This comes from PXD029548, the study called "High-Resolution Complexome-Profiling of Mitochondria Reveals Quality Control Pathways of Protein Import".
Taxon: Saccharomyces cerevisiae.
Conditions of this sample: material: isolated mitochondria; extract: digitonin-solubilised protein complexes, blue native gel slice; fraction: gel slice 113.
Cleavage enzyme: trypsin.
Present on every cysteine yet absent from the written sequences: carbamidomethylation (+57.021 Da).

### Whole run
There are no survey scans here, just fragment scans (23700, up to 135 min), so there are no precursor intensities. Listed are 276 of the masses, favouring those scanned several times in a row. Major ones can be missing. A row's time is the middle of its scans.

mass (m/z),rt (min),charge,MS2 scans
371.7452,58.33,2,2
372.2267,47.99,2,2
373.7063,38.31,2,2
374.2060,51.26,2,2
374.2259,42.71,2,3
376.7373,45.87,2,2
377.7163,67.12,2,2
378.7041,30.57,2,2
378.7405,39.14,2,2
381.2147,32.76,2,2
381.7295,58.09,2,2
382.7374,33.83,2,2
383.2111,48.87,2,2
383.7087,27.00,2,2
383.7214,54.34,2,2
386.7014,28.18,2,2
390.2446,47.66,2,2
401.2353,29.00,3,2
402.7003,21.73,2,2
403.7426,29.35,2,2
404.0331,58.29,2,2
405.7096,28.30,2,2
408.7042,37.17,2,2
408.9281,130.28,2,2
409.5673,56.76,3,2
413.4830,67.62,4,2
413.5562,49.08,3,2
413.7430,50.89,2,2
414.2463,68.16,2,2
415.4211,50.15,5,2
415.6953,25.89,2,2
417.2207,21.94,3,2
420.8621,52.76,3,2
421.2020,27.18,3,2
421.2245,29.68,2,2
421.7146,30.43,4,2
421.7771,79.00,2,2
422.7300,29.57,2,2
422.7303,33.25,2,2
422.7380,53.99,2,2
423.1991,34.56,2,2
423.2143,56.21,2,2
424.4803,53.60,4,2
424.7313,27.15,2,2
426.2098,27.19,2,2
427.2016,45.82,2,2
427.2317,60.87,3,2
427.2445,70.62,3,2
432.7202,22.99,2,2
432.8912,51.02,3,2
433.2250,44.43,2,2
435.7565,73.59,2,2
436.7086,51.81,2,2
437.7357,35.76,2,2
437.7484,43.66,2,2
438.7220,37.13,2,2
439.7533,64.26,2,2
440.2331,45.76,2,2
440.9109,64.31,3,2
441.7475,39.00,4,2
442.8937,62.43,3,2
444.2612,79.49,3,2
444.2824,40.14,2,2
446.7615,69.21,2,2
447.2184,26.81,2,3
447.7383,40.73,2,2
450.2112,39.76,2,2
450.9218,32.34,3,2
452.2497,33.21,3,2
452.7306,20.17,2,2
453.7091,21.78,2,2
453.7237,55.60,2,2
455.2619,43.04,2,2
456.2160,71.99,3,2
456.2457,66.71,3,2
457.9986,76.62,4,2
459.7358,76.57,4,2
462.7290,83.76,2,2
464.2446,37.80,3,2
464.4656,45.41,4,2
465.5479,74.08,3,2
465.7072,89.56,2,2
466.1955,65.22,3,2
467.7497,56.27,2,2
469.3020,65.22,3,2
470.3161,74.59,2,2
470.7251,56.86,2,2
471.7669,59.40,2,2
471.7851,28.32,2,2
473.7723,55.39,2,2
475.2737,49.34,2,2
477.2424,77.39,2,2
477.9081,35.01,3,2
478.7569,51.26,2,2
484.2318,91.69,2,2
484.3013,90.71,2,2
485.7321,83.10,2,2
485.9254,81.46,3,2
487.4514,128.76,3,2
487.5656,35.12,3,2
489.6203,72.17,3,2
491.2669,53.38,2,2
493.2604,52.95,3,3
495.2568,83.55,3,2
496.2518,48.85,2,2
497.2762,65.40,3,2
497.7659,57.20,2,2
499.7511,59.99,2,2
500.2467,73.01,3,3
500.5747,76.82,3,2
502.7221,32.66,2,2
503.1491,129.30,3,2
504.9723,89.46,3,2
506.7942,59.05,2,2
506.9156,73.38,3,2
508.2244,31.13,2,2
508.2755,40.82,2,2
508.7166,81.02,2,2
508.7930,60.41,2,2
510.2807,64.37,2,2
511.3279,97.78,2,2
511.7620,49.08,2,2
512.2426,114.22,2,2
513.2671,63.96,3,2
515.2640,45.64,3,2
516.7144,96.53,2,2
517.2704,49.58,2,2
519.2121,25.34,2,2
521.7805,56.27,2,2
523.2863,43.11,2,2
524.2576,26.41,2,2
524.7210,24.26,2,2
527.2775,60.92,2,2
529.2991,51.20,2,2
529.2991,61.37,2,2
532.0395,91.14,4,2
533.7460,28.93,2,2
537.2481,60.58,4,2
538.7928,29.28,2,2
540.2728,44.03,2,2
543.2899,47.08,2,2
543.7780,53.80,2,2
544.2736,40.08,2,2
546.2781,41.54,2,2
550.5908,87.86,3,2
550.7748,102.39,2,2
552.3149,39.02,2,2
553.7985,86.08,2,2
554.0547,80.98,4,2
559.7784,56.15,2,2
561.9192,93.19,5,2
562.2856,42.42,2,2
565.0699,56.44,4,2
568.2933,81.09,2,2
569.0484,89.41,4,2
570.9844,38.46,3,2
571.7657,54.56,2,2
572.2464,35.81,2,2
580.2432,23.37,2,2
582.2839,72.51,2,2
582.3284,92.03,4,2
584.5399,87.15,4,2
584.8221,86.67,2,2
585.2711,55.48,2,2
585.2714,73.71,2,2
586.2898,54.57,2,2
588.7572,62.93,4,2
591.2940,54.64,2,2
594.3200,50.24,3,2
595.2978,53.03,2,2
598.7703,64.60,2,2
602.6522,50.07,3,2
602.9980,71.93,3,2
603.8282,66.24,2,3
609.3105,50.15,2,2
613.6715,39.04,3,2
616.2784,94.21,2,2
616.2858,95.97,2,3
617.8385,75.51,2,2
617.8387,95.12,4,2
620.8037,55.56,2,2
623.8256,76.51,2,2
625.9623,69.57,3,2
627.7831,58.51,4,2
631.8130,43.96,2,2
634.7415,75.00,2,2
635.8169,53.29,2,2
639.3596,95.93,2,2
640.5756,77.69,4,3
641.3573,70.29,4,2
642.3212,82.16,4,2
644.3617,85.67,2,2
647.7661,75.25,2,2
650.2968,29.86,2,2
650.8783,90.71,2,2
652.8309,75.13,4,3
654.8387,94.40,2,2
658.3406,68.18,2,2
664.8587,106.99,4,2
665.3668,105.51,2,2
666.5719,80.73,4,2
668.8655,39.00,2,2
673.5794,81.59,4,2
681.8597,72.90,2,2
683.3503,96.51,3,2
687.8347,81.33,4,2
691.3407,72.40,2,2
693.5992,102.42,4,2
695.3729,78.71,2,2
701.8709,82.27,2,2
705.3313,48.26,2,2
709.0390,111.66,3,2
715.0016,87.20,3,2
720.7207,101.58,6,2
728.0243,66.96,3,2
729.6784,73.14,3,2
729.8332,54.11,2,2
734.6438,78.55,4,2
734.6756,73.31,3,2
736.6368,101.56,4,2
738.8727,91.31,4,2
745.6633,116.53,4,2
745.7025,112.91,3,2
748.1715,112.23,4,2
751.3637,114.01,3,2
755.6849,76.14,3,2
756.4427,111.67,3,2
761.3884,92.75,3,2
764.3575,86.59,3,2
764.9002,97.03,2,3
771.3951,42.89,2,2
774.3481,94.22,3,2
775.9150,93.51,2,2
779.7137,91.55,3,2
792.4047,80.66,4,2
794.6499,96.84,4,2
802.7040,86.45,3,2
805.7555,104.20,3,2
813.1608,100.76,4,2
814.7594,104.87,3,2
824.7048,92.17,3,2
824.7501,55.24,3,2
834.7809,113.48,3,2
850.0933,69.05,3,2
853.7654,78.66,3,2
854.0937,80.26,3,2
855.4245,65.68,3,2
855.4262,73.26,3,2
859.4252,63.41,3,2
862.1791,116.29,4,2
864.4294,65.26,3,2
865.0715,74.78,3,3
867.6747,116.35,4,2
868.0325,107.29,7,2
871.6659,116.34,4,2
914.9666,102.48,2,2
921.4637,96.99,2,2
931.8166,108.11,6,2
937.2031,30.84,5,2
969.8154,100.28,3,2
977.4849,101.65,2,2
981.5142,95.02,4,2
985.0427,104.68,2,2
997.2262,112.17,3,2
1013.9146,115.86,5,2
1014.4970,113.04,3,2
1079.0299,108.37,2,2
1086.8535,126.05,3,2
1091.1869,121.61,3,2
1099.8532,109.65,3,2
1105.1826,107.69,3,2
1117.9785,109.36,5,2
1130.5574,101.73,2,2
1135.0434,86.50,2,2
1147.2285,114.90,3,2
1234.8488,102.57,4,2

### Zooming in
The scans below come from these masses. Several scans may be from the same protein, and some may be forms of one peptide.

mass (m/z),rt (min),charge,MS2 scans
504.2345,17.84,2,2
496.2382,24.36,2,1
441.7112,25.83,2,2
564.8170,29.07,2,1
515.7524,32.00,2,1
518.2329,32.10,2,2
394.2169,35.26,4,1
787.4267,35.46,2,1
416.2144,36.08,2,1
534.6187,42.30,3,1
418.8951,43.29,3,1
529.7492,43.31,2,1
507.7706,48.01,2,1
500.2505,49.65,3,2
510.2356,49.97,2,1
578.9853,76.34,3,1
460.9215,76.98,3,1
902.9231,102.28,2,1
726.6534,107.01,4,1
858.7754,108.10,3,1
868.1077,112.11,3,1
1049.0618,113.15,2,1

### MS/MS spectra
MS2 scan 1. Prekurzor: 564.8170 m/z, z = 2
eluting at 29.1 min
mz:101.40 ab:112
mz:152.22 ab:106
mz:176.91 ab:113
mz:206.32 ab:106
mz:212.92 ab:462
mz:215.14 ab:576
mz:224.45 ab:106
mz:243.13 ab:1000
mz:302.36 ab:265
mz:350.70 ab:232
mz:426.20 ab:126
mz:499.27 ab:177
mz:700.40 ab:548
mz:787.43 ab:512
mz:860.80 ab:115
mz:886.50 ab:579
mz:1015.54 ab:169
Candidates: {"IEVSPEAQKK": 0.90}
Source protein: C-1-tetrahydrofolate synthase, mitochondrial (MIS1, P09440)
Peaks accounted for:
  700.40 y6
  350.70 y6++
  787.43 y7
  886.50 y8
  1015.54 y9
  243.13 b2
  499.27 y9-H2O++
  215.14 a2
  426.20 internal-PEAQ

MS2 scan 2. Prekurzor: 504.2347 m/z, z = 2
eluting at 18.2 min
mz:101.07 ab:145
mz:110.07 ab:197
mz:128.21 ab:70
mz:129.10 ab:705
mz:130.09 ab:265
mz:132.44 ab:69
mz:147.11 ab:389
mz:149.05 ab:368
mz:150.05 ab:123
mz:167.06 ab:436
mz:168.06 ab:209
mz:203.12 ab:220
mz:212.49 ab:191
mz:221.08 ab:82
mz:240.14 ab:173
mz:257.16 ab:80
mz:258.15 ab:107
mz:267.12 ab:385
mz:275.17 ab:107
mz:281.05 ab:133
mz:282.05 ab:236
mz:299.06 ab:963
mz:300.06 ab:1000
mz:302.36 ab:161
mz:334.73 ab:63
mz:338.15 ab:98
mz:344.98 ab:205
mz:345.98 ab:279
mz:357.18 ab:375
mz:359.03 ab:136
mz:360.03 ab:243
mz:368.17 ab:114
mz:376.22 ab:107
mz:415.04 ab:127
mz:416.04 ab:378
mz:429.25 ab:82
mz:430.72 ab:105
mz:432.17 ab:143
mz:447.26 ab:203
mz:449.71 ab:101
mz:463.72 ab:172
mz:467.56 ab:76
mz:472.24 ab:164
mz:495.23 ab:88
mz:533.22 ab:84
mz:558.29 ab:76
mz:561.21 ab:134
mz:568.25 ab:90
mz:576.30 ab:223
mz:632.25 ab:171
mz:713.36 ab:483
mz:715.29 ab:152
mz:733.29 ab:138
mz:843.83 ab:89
Candidates: {"M[Oxidation]FHEATQK": 0.99}
Source protein: C-1-tetrahydrofolate synthase, mitochondrial (MIS1, P09440)
Peaks accounted for:
  147.11 y1
  275.17 y2
  376.22 y3
  447.26 y4
  576.30 y5
  713.36 y6
  357.18 y6++
  430.72 y7++
  432.17 b3
  561.21 b4
  632.25 b5
  733.29 b6
  129.10 y1-H2O
  130.09 y1-NH3
  257.16 y2-H2O
  258.15 y2-NH3
  429.25 y4-H2O
  558.29 y5-H2O
  368.17 b3-CH4SO
  568.25 b5-CH4SO
  715.29 b6-H2O
  267.12 a2
  533.22 a4
  472.24 precursor-CH4SO++
  495.23 precursor-H2O++
  338.15 internal-HEA
  101.07 immonium Q
  110.07 immonium H

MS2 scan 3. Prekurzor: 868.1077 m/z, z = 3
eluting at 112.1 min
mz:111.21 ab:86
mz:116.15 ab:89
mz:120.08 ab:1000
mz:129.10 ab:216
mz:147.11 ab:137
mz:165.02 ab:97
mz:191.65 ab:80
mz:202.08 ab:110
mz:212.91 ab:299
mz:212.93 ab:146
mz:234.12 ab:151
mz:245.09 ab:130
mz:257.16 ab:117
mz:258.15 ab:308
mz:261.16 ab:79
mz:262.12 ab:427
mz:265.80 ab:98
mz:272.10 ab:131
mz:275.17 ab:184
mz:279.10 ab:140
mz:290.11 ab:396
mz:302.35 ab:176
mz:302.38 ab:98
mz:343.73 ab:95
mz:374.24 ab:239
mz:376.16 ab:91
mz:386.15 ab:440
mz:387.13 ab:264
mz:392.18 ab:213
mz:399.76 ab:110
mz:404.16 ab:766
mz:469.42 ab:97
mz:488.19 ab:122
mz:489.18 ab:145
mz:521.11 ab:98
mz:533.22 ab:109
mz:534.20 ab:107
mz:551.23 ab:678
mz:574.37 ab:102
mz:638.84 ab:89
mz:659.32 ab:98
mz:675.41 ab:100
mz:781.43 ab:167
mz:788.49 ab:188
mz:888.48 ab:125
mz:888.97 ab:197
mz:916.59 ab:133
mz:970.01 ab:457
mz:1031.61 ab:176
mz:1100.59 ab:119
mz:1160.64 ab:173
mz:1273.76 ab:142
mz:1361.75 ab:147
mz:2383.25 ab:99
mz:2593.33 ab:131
Candidates: {"[Formyl]-NFNFLYDVNSSIEDKLTSIVQK": 0.55}
Source protein: C-1-tetrahydrofolate synthase, mitochondrial (MIS1, P09440), if the peptide is right
Peaks accounted for:
  147.11 y1
  275.17 y2
  374.24 y3
  574.37 y5
  675.41 y6
  788.49 y7
  916.59 y8
  1031.61 y9
  1273.76 y11
  781.43 y14++
  888.48 y16++
  970.01 y17++
  290.11 b2
  404.16 b3
  551.23 b4
  129.10 y1-H2O
  257.16 y2-H2O
  258.15 y2-NH3
  272.10 b2-H2O
  386.15 b3-H2O
  387.13 b3-NH3
  533.22 b4-H2O
  534.20 b4-NH3
  262.12 a2
  376.16 a3
  202.08 internal-NS
  261.16 internal-FL
  279.10 internal-YD
  392.18 internal-LYD
  120.08 immonium F

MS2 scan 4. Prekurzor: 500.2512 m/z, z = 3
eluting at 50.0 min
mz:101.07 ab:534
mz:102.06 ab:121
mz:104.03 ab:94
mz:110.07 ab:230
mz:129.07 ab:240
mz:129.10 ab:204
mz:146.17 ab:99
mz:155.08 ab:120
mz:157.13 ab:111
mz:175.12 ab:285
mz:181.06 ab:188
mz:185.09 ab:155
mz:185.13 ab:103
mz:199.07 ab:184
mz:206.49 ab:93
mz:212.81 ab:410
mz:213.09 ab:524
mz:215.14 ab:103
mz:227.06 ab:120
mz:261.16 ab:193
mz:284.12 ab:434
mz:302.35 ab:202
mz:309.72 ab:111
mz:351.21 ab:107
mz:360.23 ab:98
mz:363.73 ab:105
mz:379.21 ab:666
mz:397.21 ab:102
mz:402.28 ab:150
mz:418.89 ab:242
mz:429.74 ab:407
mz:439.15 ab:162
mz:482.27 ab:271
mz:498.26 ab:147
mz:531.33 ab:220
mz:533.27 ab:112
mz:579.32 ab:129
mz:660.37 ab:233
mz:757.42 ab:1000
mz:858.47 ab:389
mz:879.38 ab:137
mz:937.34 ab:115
Candidates: {"EDPDALTPEEVKR": 0.99}
Source protein: C-1-tetrahydrofolate synthase, mitochondrial (MIS1, P09440)
Peaks accounted for:
  175.12 y1
  402.28 y3
  531.33 y4
  660.37 y5
  757.42 y6
  379.21 y6++
  858.47 y7
  429.74 y7++
  579.32 y10++
  227.06 b2-H2O
  439.15 b4-H2O
  102.06 a1
  157.13 internal-AL-CO
  185.09 internal-DP-CO
  185.13 internal-AL
  213.09 internal-DP
  215.14 internal-LT
  284.12 internal-PDA
  397.21 internal-PDAL

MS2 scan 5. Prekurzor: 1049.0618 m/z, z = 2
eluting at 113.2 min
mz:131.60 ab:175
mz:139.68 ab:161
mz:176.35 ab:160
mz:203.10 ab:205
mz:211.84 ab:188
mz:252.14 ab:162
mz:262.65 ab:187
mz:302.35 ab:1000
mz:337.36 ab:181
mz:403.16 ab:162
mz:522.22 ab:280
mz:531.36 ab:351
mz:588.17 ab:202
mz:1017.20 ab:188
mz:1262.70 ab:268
Candidates: {"TTGFDITVASELM[Oxidation]AILALSK": 0.60}
Source protein: C-1-tetrahydrofolate synthase, mitochondrial (MIS1, P09440), if the peptide is right
Peaks accounted for:
  531.36 y5
  1262.70 y12
  203.10 b2
  522.22 b5

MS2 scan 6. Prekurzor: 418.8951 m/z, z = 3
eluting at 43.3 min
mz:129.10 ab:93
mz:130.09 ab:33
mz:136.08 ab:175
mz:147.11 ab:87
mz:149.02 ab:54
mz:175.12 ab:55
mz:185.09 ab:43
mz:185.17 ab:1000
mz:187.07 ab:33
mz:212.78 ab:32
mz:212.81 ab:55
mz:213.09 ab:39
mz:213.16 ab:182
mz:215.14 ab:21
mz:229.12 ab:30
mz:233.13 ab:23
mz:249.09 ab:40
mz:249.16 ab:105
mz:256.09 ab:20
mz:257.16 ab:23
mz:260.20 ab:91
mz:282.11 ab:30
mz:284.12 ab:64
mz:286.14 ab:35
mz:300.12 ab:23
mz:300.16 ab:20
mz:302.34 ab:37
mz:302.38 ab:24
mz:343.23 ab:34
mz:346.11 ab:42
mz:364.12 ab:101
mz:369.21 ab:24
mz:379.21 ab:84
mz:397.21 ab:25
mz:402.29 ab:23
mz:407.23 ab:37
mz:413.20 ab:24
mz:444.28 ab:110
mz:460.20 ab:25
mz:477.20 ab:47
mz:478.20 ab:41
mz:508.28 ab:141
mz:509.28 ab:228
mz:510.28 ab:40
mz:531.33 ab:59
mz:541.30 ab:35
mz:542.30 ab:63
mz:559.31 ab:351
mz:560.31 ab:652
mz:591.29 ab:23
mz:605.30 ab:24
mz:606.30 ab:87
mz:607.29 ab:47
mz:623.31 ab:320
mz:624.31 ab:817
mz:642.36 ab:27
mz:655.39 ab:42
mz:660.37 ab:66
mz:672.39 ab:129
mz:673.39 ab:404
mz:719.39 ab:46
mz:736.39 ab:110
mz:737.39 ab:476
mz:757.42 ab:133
Relative to scan 4, the neutral mass is about 244.07 Da lighter. Shared peaks include scan 4's y1, y3, y4, y5, y6 and y6++.
Candidates: {"PDALTPEEVKR": 0.90}
Source protein: C-1-tetrahydrofolate synthase, mitochondrial (MIS1, P09440)
Peaks accounted for:
  175.12 y1
  402.29 y3
  531.33 y4
  660.37 y5
  757.42 y6
  379.21 y6++
  213.09 b2
  284.12 b3
  397.21 b4
  257.16 y4-H2O++
  642.36 y5-H2O
  185.09 a2
  369.21 a4

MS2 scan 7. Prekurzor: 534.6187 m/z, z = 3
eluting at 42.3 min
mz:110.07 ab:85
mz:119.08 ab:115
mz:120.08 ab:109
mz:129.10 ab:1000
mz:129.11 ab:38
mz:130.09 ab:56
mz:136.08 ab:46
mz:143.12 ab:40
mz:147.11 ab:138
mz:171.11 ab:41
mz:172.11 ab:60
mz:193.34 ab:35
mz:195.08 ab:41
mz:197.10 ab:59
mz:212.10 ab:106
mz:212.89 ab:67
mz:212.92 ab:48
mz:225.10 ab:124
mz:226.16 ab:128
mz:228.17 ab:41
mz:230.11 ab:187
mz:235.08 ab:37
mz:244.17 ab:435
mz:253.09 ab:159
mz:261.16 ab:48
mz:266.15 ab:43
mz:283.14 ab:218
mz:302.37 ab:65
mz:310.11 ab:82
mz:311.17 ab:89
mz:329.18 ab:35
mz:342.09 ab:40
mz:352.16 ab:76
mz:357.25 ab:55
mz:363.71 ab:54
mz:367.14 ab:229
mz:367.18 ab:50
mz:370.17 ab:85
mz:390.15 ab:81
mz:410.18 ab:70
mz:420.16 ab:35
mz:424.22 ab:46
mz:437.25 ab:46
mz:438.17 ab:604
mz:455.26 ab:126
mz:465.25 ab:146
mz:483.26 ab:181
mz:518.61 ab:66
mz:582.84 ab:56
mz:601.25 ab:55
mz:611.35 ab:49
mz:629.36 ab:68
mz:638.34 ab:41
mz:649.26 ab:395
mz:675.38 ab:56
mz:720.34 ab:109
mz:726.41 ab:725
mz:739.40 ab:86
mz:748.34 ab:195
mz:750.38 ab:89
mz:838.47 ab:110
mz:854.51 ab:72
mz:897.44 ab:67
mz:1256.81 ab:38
Candidates: {"[Formyl]-SHGGAPNVKPGQSLPK": 0.85}
Source protein: C-1-tetrahydrofolate synthase, mitochondrial (MIS1, P09440)
Peaks accounted for:
  147.11 y1
  244.17 y2
  357.25 y3
  629.36 y6
  726.41 y7
  363.71 y7++
  854.51 y8
  582.84 y11++
  675.38 y14++
  253.09 b2
  310.11 b3
  367.14 b4
  438.17 b5
  748.34 b8
  129.10 y1-H2O
  130.09 y1-NH3
  226.16 y2-H2O
  611.35 y6-H2O
  235.08 b2-H2O
  420.16 b5-H2O
  225.10 a2
  410.18 a5
  720.34 a8
  212.10 internal-PN
  228.17 internal-VK
  283.14 internal-APN
  311.17 internal-PNV
  329.18 internal-QSL
  370.17 internal-PGQS
  483.26 internal-PGQSL
  110.07 immonium H

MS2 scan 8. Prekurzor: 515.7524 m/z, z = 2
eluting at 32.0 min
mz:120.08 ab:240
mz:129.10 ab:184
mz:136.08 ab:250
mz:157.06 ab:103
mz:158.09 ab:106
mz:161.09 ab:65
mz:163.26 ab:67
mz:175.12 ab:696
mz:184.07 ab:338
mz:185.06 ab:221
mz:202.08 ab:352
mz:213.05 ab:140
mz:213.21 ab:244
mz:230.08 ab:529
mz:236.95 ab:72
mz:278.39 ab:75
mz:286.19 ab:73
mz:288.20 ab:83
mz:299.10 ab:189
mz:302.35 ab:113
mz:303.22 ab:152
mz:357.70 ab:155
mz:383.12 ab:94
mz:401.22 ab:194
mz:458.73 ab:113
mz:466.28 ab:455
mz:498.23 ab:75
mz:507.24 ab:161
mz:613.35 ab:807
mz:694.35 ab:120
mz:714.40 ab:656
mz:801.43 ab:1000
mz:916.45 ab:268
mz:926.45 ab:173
Candidates: {"NDSTFYKR": 0.99}
Source protein: C-1-tetrahydrofolate synthase, mitochondrial (MIS1, P09440)
Peaks accounted for:
  175.12 y1
  303.22 y2
  466.28 y3
  613.35 y4
  714.40 y5
  357.70 y5++
  801.43 y6
  401.22 y6++
  916.45 y7
  458.73 y7++
  230.08 b2
  158.09 y1-NH3
  286.19 y2-NH3
  213.05 b2-NH3
  299.10 b3-H2O
  202.08 a2
  507.24 precursor-NH3++
  120.08 immonium F
  136.08 immonium Y

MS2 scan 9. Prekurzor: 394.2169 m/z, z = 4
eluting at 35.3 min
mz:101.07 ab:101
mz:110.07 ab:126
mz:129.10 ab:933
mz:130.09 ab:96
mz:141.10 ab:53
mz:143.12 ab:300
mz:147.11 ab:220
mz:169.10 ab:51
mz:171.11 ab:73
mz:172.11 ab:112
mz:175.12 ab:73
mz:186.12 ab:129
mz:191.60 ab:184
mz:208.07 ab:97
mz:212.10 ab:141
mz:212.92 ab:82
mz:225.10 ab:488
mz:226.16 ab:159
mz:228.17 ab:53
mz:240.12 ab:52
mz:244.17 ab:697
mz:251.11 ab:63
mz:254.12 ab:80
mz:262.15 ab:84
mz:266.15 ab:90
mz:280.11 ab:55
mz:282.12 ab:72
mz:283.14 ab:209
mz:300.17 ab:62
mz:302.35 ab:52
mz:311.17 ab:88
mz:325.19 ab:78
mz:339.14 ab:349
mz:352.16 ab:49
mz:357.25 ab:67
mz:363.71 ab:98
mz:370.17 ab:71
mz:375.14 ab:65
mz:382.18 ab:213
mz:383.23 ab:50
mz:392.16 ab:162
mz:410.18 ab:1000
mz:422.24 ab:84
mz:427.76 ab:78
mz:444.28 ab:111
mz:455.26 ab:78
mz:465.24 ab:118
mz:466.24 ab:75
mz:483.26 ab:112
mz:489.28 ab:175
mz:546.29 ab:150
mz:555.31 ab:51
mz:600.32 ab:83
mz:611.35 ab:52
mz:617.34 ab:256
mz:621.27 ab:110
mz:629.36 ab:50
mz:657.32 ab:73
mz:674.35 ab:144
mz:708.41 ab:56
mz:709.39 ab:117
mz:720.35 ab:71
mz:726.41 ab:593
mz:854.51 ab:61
Compared with scan 7, this peptide measures about 28.00 Da lighter. Recurring here: that scan's y1, y2, y3, y6, y7, y7++ and y8. Shifted by that mass: that scan's b2 to 225.10, b3 to 282.12, b4 to 339.14, b5 to 410.18, b8 to 720.35.
Candidates: {"SHGGAPNVKPGQSLPK": 0.99}
Source protein: C-1-tetrahydrofolate synthase, mitochondrial (MIS1, P09440)
Peaks accounted for:
  147.11 y1
  244.17 y2
  357.25 y3
  444.28 y4
  629.36 y6
  726.41 y7
  363.71 y7++
  854.51 y8
  427.76 y8++
  225.10 b2
  282.12 b3
  339.14 b4
  410.18 b5
  254.12 b6++
  621.27 b7
  720.35 b8
  129.10 y1-H2O
  130.09 y1-NH3
  226.16 y2-H2O
  555.31 y5-NH3
  611.35 y6-H2O
  708.41 y7-H2O
  709.39 y7-NH3
  392.16 b5-H2O
  352.16 b8-NH3++
  382.18 a5
  141.10 internal-AP-CO
  169.10 internal-AP
  212.10 internal-PN
  228.17 internal-VK
  283.14 internal-APN
  311.17 internal-PNV
  370.17 internal-PGQS
  483.26 internal-PGQSL
  101.07 immonium Q
  110.07 immonium H

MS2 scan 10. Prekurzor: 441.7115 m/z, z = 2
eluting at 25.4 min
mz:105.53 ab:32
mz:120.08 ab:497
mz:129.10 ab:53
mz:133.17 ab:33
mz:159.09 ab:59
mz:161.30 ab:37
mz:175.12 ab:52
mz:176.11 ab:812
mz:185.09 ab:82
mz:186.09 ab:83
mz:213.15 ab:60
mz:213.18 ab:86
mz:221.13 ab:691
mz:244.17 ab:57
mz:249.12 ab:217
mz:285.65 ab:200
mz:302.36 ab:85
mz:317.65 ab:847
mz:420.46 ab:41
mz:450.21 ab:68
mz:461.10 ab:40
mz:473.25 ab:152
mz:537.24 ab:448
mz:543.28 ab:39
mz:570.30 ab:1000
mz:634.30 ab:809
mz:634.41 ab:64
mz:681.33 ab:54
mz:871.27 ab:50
Candidates: {"FTPSM[Oxidation]QR": 0.98}
Source protein: C-1-tetrahydrofolate synthase, mitochondrial (MIS1, P09440) (or a close relative)
Peaks accounted for:
  175.12 y1
  450.21 y3
  537.24 y4
  634.30 y5
  317.65 y5++
  249.12 b2
  473.25 y4-CH4SO
  570.30 y5-CH4SO
  285.65 y5-CH4SO++
  221.13 a2
  185.09 internal-PS
  120.08 immonium F

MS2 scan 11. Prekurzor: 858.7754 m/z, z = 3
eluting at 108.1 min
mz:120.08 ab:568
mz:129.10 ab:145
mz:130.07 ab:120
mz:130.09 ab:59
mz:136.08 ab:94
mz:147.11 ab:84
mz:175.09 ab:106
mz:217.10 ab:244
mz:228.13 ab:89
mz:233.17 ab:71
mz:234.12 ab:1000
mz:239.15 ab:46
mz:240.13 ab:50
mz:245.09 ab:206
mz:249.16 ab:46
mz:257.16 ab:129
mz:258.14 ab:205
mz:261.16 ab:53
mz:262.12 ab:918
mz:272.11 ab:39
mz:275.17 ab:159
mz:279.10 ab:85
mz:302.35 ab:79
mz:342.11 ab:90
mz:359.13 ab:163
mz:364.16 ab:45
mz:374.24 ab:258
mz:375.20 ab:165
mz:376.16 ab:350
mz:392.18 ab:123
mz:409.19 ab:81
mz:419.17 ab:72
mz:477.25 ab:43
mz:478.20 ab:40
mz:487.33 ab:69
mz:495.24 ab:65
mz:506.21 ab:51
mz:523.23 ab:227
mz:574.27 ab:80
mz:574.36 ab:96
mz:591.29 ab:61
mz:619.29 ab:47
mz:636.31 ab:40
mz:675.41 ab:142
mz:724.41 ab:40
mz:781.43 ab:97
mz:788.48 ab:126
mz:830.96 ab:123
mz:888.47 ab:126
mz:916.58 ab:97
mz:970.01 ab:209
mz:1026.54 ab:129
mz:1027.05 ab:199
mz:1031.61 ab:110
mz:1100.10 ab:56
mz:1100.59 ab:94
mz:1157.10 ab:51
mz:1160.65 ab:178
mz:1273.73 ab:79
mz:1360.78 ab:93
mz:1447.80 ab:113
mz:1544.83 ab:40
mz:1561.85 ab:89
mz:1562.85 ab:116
Candidates: {"NFNFLYDVNSSIEDKLTSIVQK": 0.99}
Source protein: C-1-tetrahydrofolate synthase, mitochondrial (MIS1, P09440)
Peaks accounted for:
  147.11 y1
  275.17 y2
  374.24 y3
  487.33 y4
  574.36 y5
  675.41 y6
  788.48 y7
  916.58 y8
  1031.61 y9
  1160.65 y10
  1273.73 y11
  1360.78 y12
  1447.80 y13
  724.41 y13++
  1561.85 y14
  781.43 y14++
  830.96 y15++
  888.47 y16++
  970.01 y17++
  1026.54 y18++
  1100.10 y19++
  1157.10 y20++
  262.12 b2
  376.16 b3
  523.23 b4
  636.31 b5
  129.10 y1-H2O
  130.09 y1-NH3
  257.16 y2-H2O
  258.14 y2-NH3
  1544.83 y14-NH3
  245.09 b2-NH3
  359.13 b3-NH3
  506.21 b4-NH3
  619.29 b5-NH3
  234.12 a2
  495.24 a4
  228.13 internal-VQ
  233.17 internal-FL-CO
  261.16 internal-FL
  279.10 internal-YD
  375.20 internal-NFL
  392.18 internal-LYD
  409.19 internal-FNF
  120.08 immonium F
  136.08 immonium Y
  1027.05 y18++ 13C
  1100.59 y19++ 13C
  1562.85 y14 13C

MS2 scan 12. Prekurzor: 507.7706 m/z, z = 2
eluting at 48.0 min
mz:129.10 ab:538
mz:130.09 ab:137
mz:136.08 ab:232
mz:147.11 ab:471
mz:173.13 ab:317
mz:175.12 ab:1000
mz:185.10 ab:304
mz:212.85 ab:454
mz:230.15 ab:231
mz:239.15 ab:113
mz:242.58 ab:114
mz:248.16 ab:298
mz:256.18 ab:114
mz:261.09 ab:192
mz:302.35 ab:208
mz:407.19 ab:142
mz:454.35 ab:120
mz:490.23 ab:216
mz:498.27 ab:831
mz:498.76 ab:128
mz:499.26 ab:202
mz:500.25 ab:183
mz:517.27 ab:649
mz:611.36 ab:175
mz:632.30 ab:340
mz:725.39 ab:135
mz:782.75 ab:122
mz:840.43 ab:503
Candidates: {"[Formyl]-RVVDINDR": 0.55}
Source protein: C-1-tetrahydrofolate synthase, mitochondrial (MIS1, P09440) (or a close relative), if the peptide is right
Peaks accounted for:
  175.12 y1
  517.27 y4
  632.30 y5
  185.10 b1
  498.27 b4
  611.36 b5
  725.39 b6
  840.43 b7
  500.25 y4-NH3
  256.18 a2
  498.76 precursor-H2O++
  499.26 precursor-NH3++

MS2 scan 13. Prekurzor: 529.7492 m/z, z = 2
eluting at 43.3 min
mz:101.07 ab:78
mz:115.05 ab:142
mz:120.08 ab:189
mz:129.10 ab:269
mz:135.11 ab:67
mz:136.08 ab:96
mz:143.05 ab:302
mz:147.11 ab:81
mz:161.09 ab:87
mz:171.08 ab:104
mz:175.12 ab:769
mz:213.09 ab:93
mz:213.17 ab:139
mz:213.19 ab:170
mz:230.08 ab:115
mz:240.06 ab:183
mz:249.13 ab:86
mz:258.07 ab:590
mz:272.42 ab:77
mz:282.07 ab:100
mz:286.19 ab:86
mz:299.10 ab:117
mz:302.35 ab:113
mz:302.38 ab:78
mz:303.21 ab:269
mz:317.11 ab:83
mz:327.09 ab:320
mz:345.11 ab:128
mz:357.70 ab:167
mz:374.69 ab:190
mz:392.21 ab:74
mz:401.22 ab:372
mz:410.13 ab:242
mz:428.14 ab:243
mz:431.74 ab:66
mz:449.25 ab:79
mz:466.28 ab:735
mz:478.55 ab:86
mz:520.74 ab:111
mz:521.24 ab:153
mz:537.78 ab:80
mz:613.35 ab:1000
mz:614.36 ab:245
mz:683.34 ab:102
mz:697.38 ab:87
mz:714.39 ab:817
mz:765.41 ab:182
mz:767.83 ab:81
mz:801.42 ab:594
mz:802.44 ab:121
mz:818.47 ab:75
Compared with scan 8, this peptide measures about 27.99 Da heavier. Shared peaks include scan 8's y1, y2, y3, y4, y5, y5++, y6 and y6++. Shifted by that mass: scan 8's b2 to 258.07.
Candidates: {"[Formyl]-NDSTFYKR": 0.90}
Source protein: C-1-tetrahydrofolate synthase, mitochondrial (MIS1, P09440)
Peaks accounted for:
  175.12 y1
  303.21 y2
  466.28 y3
  613.35 y4
  714.39 y5
  357.70 y5++
  801.42 y6
  401.22 y6++
  143.05 b1
  258.07 b2
  345.11 b3
  286.19 y2-NH3
  449.25 y3-NH3
  392.21 y6-H2O++
  240.06 b2-H2O
  327.09 b3-H2O
  428.14 b4-H2O
  115.05 a1
  230.08 a2
  317.11 a3
  520.74 precursor-H2O++
  521.24 precursor-NH3++
  249.13 internal-TF
  120.08 immonium F
  136.08 immonium Y

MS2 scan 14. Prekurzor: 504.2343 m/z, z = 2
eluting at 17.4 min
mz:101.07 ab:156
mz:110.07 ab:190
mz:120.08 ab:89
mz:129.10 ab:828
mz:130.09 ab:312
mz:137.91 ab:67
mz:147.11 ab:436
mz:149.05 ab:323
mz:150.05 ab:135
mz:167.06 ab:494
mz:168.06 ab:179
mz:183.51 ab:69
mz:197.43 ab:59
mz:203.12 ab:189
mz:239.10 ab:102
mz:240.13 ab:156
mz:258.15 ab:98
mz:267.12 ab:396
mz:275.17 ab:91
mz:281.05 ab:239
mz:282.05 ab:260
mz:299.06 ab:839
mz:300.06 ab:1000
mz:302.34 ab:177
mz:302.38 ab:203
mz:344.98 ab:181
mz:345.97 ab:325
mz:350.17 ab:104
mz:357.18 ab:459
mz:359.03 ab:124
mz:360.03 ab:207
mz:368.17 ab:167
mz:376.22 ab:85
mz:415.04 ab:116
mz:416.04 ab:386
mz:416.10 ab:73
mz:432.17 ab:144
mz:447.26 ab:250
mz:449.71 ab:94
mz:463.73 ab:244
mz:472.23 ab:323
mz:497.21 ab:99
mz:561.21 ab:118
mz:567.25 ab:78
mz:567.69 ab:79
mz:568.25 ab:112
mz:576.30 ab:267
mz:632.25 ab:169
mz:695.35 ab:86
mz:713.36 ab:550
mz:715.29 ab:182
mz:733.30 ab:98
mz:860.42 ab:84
Same precursor as scan 2. Recurring here: that scan's b6, y1, y2, y3, y4, y5, y6 and y6++.
Candidates: {"M[Oxidation]FHEATQK": 0.99}
Source protein: C-1-tetrahydrofolate synthase, mitochondrial (MIS1, P09440)
Peaks accounted for:
  147.11 y1
  275.17 y2
  376.22 y3
  447.26 y4
  576.30 y5
  713.36 y6
  357.18 y6++
  860.42 y7
  432.17 b3
  561.21 b4
  632.25 b5
  733.30 b6
  129.10 y1-H2O
  130.09 y1-NH3
  258.15 y2-NH3
  695.35 y6-H2O
  368.17 b3-CH4SO
  497.21 b4-CH4SO
  568.25 b5-CH4SO
  715.29 b6-H2O
  267.12 a2
  472.23 precursor-CH4SO++
  101.07 immonium Q
  110.07 immonium H
  120.08 immonium F

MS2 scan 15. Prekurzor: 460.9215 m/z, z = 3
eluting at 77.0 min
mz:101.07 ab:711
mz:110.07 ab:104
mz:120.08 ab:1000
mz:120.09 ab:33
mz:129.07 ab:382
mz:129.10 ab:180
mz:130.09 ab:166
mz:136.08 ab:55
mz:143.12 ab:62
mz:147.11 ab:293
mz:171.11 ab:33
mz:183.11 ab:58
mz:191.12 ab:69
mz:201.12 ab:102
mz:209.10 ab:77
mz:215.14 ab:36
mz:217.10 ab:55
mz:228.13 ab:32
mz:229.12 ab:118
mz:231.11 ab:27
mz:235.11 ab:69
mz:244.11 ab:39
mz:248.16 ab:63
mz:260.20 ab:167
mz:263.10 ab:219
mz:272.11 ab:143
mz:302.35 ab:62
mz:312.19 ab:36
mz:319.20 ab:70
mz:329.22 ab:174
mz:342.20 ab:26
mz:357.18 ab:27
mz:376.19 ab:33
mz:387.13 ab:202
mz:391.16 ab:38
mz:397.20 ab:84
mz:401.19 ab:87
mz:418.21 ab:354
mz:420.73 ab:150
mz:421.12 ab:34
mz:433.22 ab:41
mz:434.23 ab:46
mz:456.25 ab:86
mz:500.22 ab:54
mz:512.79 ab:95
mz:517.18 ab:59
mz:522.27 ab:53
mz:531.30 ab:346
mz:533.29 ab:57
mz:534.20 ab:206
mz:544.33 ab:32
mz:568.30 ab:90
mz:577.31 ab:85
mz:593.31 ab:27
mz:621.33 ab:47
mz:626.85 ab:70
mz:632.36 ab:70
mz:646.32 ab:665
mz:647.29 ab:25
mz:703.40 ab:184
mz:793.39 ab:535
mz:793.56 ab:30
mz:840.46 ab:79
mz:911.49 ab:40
Candidates: {"GAVELAHAVVDATK": 0.99}
Source protein: C-1-tetrahydrofolate synthase, mitochondrial (MIS1, P09440)
Peaks accounted for:
  147.11 y1
  248.16 y2
  319.20 y3
  434.23 y4
  533.29 y5
  632.36 y6
  703.40 y7
  840.46 y8
  420.73 y8++
  456.25 y9++
  512.79 y10++
  577.31 y11++
  626.85 y12++
  129.07 b2
  228.13 b3
  357.18 b4
  129.10 y1-H2O
  130.09 y1-NH3
  209.10 y4-NH3++
  568.30 y11-H2O++
  101.07 a2
  342.20 internal-VEL
  110.07 immonium H

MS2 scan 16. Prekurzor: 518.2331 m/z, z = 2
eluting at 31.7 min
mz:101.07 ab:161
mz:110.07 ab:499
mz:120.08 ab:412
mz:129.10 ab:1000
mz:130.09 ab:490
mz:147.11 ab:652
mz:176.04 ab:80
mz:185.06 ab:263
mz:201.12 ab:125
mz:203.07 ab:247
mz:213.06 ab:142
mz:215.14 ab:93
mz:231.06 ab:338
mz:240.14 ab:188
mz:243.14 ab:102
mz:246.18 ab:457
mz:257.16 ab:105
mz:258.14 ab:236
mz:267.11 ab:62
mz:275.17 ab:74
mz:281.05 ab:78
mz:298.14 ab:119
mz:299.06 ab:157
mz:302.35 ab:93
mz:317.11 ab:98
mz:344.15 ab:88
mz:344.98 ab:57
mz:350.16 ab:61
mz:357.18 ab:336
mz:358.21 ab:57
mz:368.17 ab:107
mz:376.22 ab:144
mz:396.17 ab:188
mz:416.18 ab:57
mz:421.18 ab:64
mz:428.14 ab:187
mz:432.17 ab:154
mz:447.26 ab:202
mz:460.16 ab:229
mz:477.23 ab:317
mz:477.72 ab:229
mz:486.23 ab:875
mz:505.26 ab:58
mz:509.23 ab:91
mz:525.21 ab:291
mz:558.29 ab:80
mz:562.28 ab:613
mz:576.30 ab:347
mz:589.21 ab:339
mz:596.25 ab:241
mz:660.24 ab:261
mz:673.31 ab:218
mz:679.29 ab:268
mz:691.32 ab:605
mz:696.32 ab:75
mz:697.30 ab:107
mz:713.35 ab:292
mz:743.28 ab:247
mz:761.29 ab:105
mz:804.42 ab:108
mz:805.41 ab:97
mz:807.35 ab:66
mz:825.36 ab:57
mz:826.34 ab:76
Against scan 2, this peptide measures about 28.00 Da heavier. Shared peaks include that scan's y1, y2, y3, y4, y5, y6 and y6++. Shifted by that mass: scan 2's b3 to 460.16, b4 to 589.21, b5 to 660.24, b6 to 761.29.
Candidates: {"[Formyl]-M[Oxidation]FHEATQK": 0.90}
Source protein: C-1-tetrahydrofolate synthase, mitochondrial (MIS1, P09440)
Peaks accounted for:
  147.11 y1
  275.17 y2
  376.22 y3
  447.26 y4
  576.30 y5
  713.35 y6
  357.18 y6++
  176.04 b1
  460.16 b3
  589.21 b4
  660.24 b5
  761.29 b6
  129.10 y1-H2O
  130.09 y1-NH3
  257.16 y2-H2O
  258.14 y2-NH3
  358.21 y3-H2O
  558.29 y5-H2O
  696.32 y6-NH3
  396.17 b3-CH4SO
  525.21 b4-CH4SO
  596.25 b5-CH4SO
  697.30 b6-CH4SO
  743.28 b6-H2O
  432.17 a3
  486.23 precursor-CH4SO++
  509.23 precursor-H2O++
  101.07 immonium Q
  110.07 immonium H
  120.08 immonium F

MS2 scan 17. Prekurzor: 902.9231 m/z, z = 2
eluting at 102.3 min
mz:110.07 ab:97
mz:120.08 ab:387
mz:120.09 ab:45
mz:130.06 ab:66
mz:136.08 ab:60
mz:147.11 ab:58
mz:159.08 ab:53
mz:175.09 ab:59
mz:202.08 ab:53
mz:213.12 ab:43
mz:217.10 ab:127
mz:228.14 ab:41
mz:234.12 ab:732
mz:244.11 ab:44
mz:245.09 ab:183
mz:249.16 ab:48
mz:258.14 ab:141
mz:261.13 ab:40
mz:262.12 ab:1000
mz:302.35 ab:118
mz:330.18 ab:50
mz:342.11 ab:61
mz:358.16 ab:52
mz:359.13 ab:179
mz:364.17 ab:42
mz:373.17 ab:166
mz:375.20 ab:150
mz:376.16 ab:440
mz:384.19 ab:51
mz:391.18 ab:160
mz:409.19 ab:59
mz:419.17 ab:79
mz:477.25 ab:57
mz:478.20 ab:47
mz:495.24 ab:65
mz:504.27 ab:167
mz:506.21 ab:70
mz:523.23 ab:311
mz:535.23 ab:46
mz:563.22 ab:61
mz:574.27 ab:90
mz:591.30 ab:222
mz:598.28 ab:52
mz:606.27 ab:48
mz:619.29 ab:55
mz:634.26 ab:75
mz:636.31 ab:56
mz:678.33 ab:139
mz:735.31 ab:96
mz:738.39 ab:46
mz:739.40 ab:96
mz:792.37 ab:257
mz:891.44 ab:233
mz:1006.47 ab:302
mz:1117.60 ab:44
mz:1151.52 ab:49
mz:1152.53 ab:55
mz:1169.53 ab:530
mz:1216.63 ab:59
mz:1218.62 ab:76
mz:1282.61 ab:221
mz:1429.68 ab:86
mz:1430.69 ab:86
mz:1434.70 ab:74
Compared with scan 11, the neutral mass is about 769.47 Da lighter. Shared peaks include that scan's b2, b3, b4, b5 and y1. Moved by the same mass: that scan's y10 to 391.18 (y3 here), y11 to 504.27 (y4 here), y12 to 591.30 (y5 here), y13 to 678.33 (y6 here), y14 to 792.37 (y7 here).
Candidates: {"NFNFLYDVNSSIEDK": 0.99}
Source protein: C-1-tetrahydrofolate synthase, mitochondrial (MIS1, P09440)
Peaks accounted for:
  147.11 y1
  391.18 y3
  504.27 y4
  591.30 y5
  678.33 y6
  792.37 y7
  891.44 y8
  1006.47 y9
  1169.53 y10
  1282.61 y11
  1429.68 y12
  262.12 b2
  376.16 b3
  523.23 b4
  636.31 b5
  373.17 y3-H2O
  574.27 y5-NH3
  1151.52 y10-H2O
  244.11 b2-H2O
  245.09 b2-NH3
  359.13 b3-NH3
  506.21 b4-NH3
  619.29 b5-NH3
  234.12 a2
  202.08 internal-NS
  358.16 internal-IED
  375.20 internal-NFL
  409.19 internal-FNF
  120.08 immonium F
  136.08 immonium Y
  1152.53 y10-H2O 13C
  1430.69 y12 13C

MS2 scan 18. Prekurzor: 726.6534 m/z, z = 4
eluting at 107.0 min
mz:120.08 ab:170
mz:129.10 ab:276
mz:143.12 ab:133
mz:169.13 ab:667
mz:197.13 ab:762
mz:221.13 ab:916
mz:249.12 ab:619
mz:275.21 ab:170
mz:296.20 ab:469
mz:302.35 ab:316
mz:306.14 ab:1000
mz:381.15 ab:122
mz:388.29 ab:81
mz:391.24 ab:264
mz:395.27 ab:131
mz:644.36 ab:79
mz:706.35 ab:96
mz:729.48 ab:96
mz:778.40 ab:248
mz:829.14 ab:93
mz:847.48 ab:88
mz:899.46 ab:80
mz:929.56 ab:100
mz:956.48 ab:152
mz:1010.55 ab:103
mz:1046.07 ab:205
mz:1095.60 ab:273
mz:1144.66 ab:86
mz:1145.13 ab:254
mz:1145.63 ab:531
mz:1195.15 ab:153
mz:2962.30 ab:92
Candidates: {"TFGIPVVVAINRFETDSQAEIEVIKK": 0.90}
Source protein: C-1-tetrahydrofolate synthase, mitochondrial (MIS1, P09440)
Peaks accounted for:
  275.21 y2
  388.29 y3
  729.48 y6
  929.56 y8
  1144.66 y10
  1010.55 y17++
  1046.07 y18++
  1095.60 y19++
  1145.13 y20++
  829.14 y22+++
  249.12 b2
  306.14 b3
  129.10 y1-H2O
  221.13 a2
  169.13 internal-PV-CO
  197.13 internal-PV
  296.20 internal-PVV
  395.27 internal-PVVV
  120.08 immonium F
  1145.63 y20++ 13C

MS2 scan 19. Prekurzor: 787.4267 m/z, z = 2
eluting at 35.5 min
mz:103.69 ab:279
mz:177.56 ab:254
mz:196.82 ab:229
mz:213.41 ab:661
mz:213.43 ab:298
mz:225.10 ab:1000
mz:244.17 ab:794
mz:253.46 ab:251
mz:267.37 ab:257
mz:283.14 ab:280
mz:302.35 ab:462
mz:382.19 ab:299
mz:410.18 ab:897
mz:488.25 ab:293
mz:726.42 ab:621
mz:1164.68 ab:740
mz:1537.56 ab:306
Same neutral mass as scan 9, in a different charge state and at about the same time. Recurring here: that scan's b2, b5, y2 and y7.
Candidates: {"SHGGAPNVKPGQSLPK": 0.90}
Source protein: C-1-tetrahydrofolate synthase, mitochondrial (MIS1, P09440)
Peaks accounted for:
  244.17 y2
  726.42 y7
  1164.68 y11
  225.10 b2
  410.18 b5
  382.19 a5

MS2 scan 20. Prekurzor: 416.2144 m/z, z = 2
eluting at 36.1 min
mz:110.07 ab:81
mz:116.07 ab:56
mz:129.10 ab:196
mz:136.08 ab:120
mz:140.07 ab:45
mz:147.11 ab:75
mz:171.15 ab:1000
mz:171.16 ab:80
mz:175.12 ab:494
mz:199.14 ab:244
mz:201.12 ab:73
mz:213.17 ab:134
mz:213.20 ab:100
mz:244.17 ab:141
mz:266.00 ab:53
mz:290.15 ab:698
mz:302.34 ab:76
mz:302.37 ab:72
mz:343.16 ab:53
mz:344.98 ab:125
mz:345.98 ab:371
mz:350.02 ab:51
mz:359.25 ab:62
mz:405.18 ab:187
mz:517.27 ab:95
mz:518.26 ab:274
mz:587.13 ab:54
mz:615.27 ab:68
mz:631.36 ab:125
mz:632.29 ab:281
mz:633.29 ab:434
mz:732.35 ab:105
Candidates: {"VVDIN[Deamidated]DR": 0.99}
Source protein: C-1-tetrahydrofolate synthase, mitochondrial (MIS1, P09440) (or a close relative)
Peaks accounted for:
  175.12 y1
  290.15 y2
  405.18 y3
  518.26 y4
  633.29 y5
  732.35 y6
  199.14 b2
  615.27 y5-H2O
  171.15 a2

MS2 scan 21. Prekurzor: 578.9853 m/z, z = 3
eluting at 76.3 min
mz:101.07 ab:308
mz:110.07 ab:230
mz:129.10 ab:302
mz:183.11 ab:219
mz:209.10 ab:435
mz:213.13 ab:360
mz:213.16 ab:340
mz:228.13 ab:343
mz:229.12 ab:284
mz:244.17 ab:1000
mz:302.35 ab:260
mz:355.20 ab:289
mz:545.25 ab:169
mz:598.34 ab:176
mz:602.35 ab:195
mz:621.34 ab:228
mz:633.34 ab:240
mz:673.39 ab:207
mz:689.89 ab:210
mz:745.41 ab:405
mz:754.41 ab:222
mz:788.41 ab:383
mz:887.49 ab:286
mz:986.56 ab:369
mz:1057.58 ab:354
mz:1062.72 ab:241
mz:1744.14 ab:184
Relative to scan 15, this peptide measures about 354.19 Da heavier. The peaks in common include that scan's b3. Moved by the same mass: scan 15's y2 to 602.35 (y5 here), y3 to 673.39 (y6 here), y4 to 788.41 (y7 here), y5 to 887.49 (y8 here), y6 to 986.56 (y9 here).
Candidates: {"GAVELAHAVVDATKEPK": 0.99}
Source protein: C-1-tetrahydrofolate synthase, mitochondrial (MIS1, P09440)
Peaks accounted for:
  244.17 y2
  602.35 y5
  673.39 y6
  788.41 y7
  887.49 y8
  986.56 y9
  1057.58 y10
  633.34 y12++
  689.89 y13++
  754.41 y14++
  228.13 b3
  129.10 y1-H2O
  355.20 y3-H2O
  745.41 y14-H2O++
  101.07 a2
  209.10 internal-AH
  229.12 internal-VE
  110.07 immonium H

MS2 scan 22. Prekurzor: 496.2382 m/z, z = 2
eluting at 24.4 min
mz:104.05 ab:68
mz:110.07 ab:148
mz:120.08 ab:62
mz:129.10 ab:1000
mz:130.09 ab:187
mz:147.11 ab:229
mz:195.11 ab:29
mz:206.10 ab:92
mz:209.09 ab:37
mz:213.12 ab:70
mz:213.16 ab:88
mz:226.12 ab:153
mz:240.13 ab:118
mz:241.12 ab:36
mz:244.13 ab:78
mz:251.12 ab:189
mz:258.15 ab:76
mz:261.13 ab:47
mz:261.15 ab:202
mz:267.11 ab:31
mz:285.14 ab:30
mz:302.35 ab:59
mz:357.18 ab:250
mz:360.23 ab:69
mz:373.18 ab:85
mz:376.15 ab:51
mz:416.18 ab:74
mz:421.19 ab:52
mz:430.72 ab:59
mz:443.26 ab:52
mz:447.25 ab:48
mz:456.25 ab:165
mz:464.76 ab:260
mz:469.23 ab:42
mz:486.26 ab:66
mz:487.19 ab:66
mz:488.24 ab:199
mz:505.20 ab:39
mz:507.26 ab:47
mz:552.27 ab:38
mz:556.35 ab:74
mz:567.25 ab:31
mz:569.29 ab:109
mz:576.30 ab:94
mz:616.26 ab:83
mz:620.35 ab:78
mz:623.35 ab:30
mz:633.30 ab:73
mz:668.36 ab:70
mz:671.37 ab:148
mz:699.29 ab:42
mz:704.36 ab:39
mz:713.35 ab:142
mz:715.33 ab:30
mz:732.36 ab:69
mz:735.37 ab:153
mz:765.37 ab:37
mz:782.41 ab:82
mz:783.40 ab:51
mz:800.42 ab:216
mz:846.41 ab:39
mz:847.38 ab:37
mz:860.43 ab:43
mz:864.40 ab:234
Relative to scan 14, this peptide measures about 15.99 Da lighter. Shared peaks include that scan's y1, y4, y5, y6, y6++ and y7. Moved by the same mass: scan 14's b3 to 416.18, b5 to 616.26.
Candidates: {"MFHEATQK": 0.99}
Source protein: C-1-tetrahydrofolate synthase, mitochondrial (MIS1, P09440)
Peaks accounted for:
  147.11 y1
  447.25 y4
  576.30 y5
  713.35 y6
  357.18 y6++
  860.43 y7
  430.72 y7++
  416.18 b3
  616.26 b5
  129.10 y1-H2O
  130.09 y1-NH3
  258.15 y2-NH3
  699.29 b6-H2O
  251.12 a2
  104.05 immonium M
  110.07 immonium H
  120.08 immonium F
Probable co-eluting peptide: KEDLM[Oxidation]VNK [z=2] - y2 261.15, y3 360.23, b3 373.18, b4 486.26, y4 507.26, y5 620.35, y6 735.37, b7 846.41

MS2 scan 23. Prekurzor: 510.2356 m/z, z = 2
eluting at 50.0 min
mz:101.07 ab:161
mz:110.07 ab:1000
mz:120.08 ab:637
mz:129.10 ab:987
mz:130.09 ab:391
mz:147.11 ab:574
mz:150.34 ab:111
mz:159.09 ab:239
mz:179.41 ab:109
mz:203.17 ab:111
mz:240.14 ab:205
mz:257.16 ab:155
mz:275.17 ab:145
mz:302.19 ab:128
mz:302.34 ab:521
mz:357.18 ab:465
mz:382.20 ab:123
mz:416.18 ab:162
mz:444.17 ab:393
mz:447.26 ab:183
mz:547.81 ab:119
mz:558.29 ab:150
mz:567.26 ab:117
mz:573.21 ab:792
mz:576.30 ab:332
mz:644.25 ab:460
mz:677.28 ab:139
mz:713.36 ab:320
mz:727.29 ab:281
Compared with scan 16, this peptide measures about 16.00 Da lighter. The peaks in common include scan 16's y1, y2, y4, y5, y6 and y6++. Moved by the same mass: that scan's b3 to 444.17, b4 to 573.21, b5 to 644.25.
Candidates: {"[Formyl]-MFHEATQK": 0.90}
Source protein: C-1-tetrahydrofolate synthase, mitochondrial (MIS1, P09440)
Peaks accounted for:
  147.11 y1
  275.17 y2
  447.26 y4
  576.30 y5
  713.36 y6
  357.18 y6++
  444.17 b3
  573.21 b4
  644.25 b5
  129.10 y1-H2O
  130.09 y1-NH3
  257.16 y2-H2O
  558.29 y5-H2O
  727.29 b6-H2O
  416.18 a3
  101.07 immonium Q
  110.07 immonium H
  120.08 immonium F

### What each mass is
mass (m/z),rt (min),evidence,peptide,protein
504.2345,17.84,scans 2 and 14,M[Oxidation]FHEATQK,MIS1
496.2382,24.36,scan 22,MFHEATQK,MIS1
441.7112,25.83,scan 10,FTPSM[Oxidation]QR,MIS1 (or a close relative)
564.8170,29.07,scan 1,IEVSPEAQKK,MIS1
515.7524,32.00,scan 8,NDSTFYKR,MIS1
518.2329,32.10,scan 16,[Formyl]-M[Oxidation]FHEATQK,MIS1
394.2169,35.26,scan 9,SHGGAPNVKPGQSLPK,MIS1
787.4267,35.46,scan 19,SHGGAPNVKPGQSLPK,MIS1
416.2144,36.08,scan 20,VVDIN[Deamidated]DR,MIS1 (or a close relative)
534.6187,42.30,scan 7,[Formyl]-SHGGAPNVKPGQSLPK,MIS1
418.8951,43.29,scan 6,PDALTPEEVKR,MIS1
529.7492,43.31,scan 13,[Formyl]-NDSTFYKR,MIS1
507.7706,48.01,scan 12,[Formyl]-RVVDINDR (uncertain),"MIS1 (or a close relative), if the peptide is right"
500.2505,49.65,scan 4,EDPDALTPEEVKR,MIS1
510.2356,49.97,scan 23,[Formyl]-MFHEATQK,MIS1
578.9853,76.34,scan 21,GAVELAHAVVDATKEPK,MIS1
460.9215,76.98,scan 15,GAVELAHAVVDATK,MIS1
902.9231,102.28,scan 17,NFNFLYDVNSSIEDK,MIS1
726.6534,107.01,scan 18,TFGIPVVVAINRFETDSQAEIEVIKK,MIS1
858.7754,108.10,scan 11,NFNFLYDVNSSIEDKLTSIVQK,MIS1
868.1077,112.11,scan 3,[Formyl]-NFNFLYDVNSSIEDKLTSIVQK (uncertain),"MIS1, if the peptide is right"
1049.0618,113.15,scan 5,TTGFDITVASELM[Oxidation]AILALSK (uncertain),"MIS1, if the peptide is right"

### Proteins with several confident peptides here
- Scans 1, 2, 4, 6, 7, 8, 9, 10, 11, 13, 14, 15, 16, 17, 18, 19, 20, 21, 22 and 23: 13 peptides of C-1-tetrahydrofolate synthase, mitochondrial (MIS1, P09440). These scans cover residues 492-507, 518-524, 534-546, 562-568, 747-762, 788-813, 835-873 and 880-889 of its 975 residues. 2 of the peptides could also come from a close relative. Scans 3, 5 and 12 may belong here too.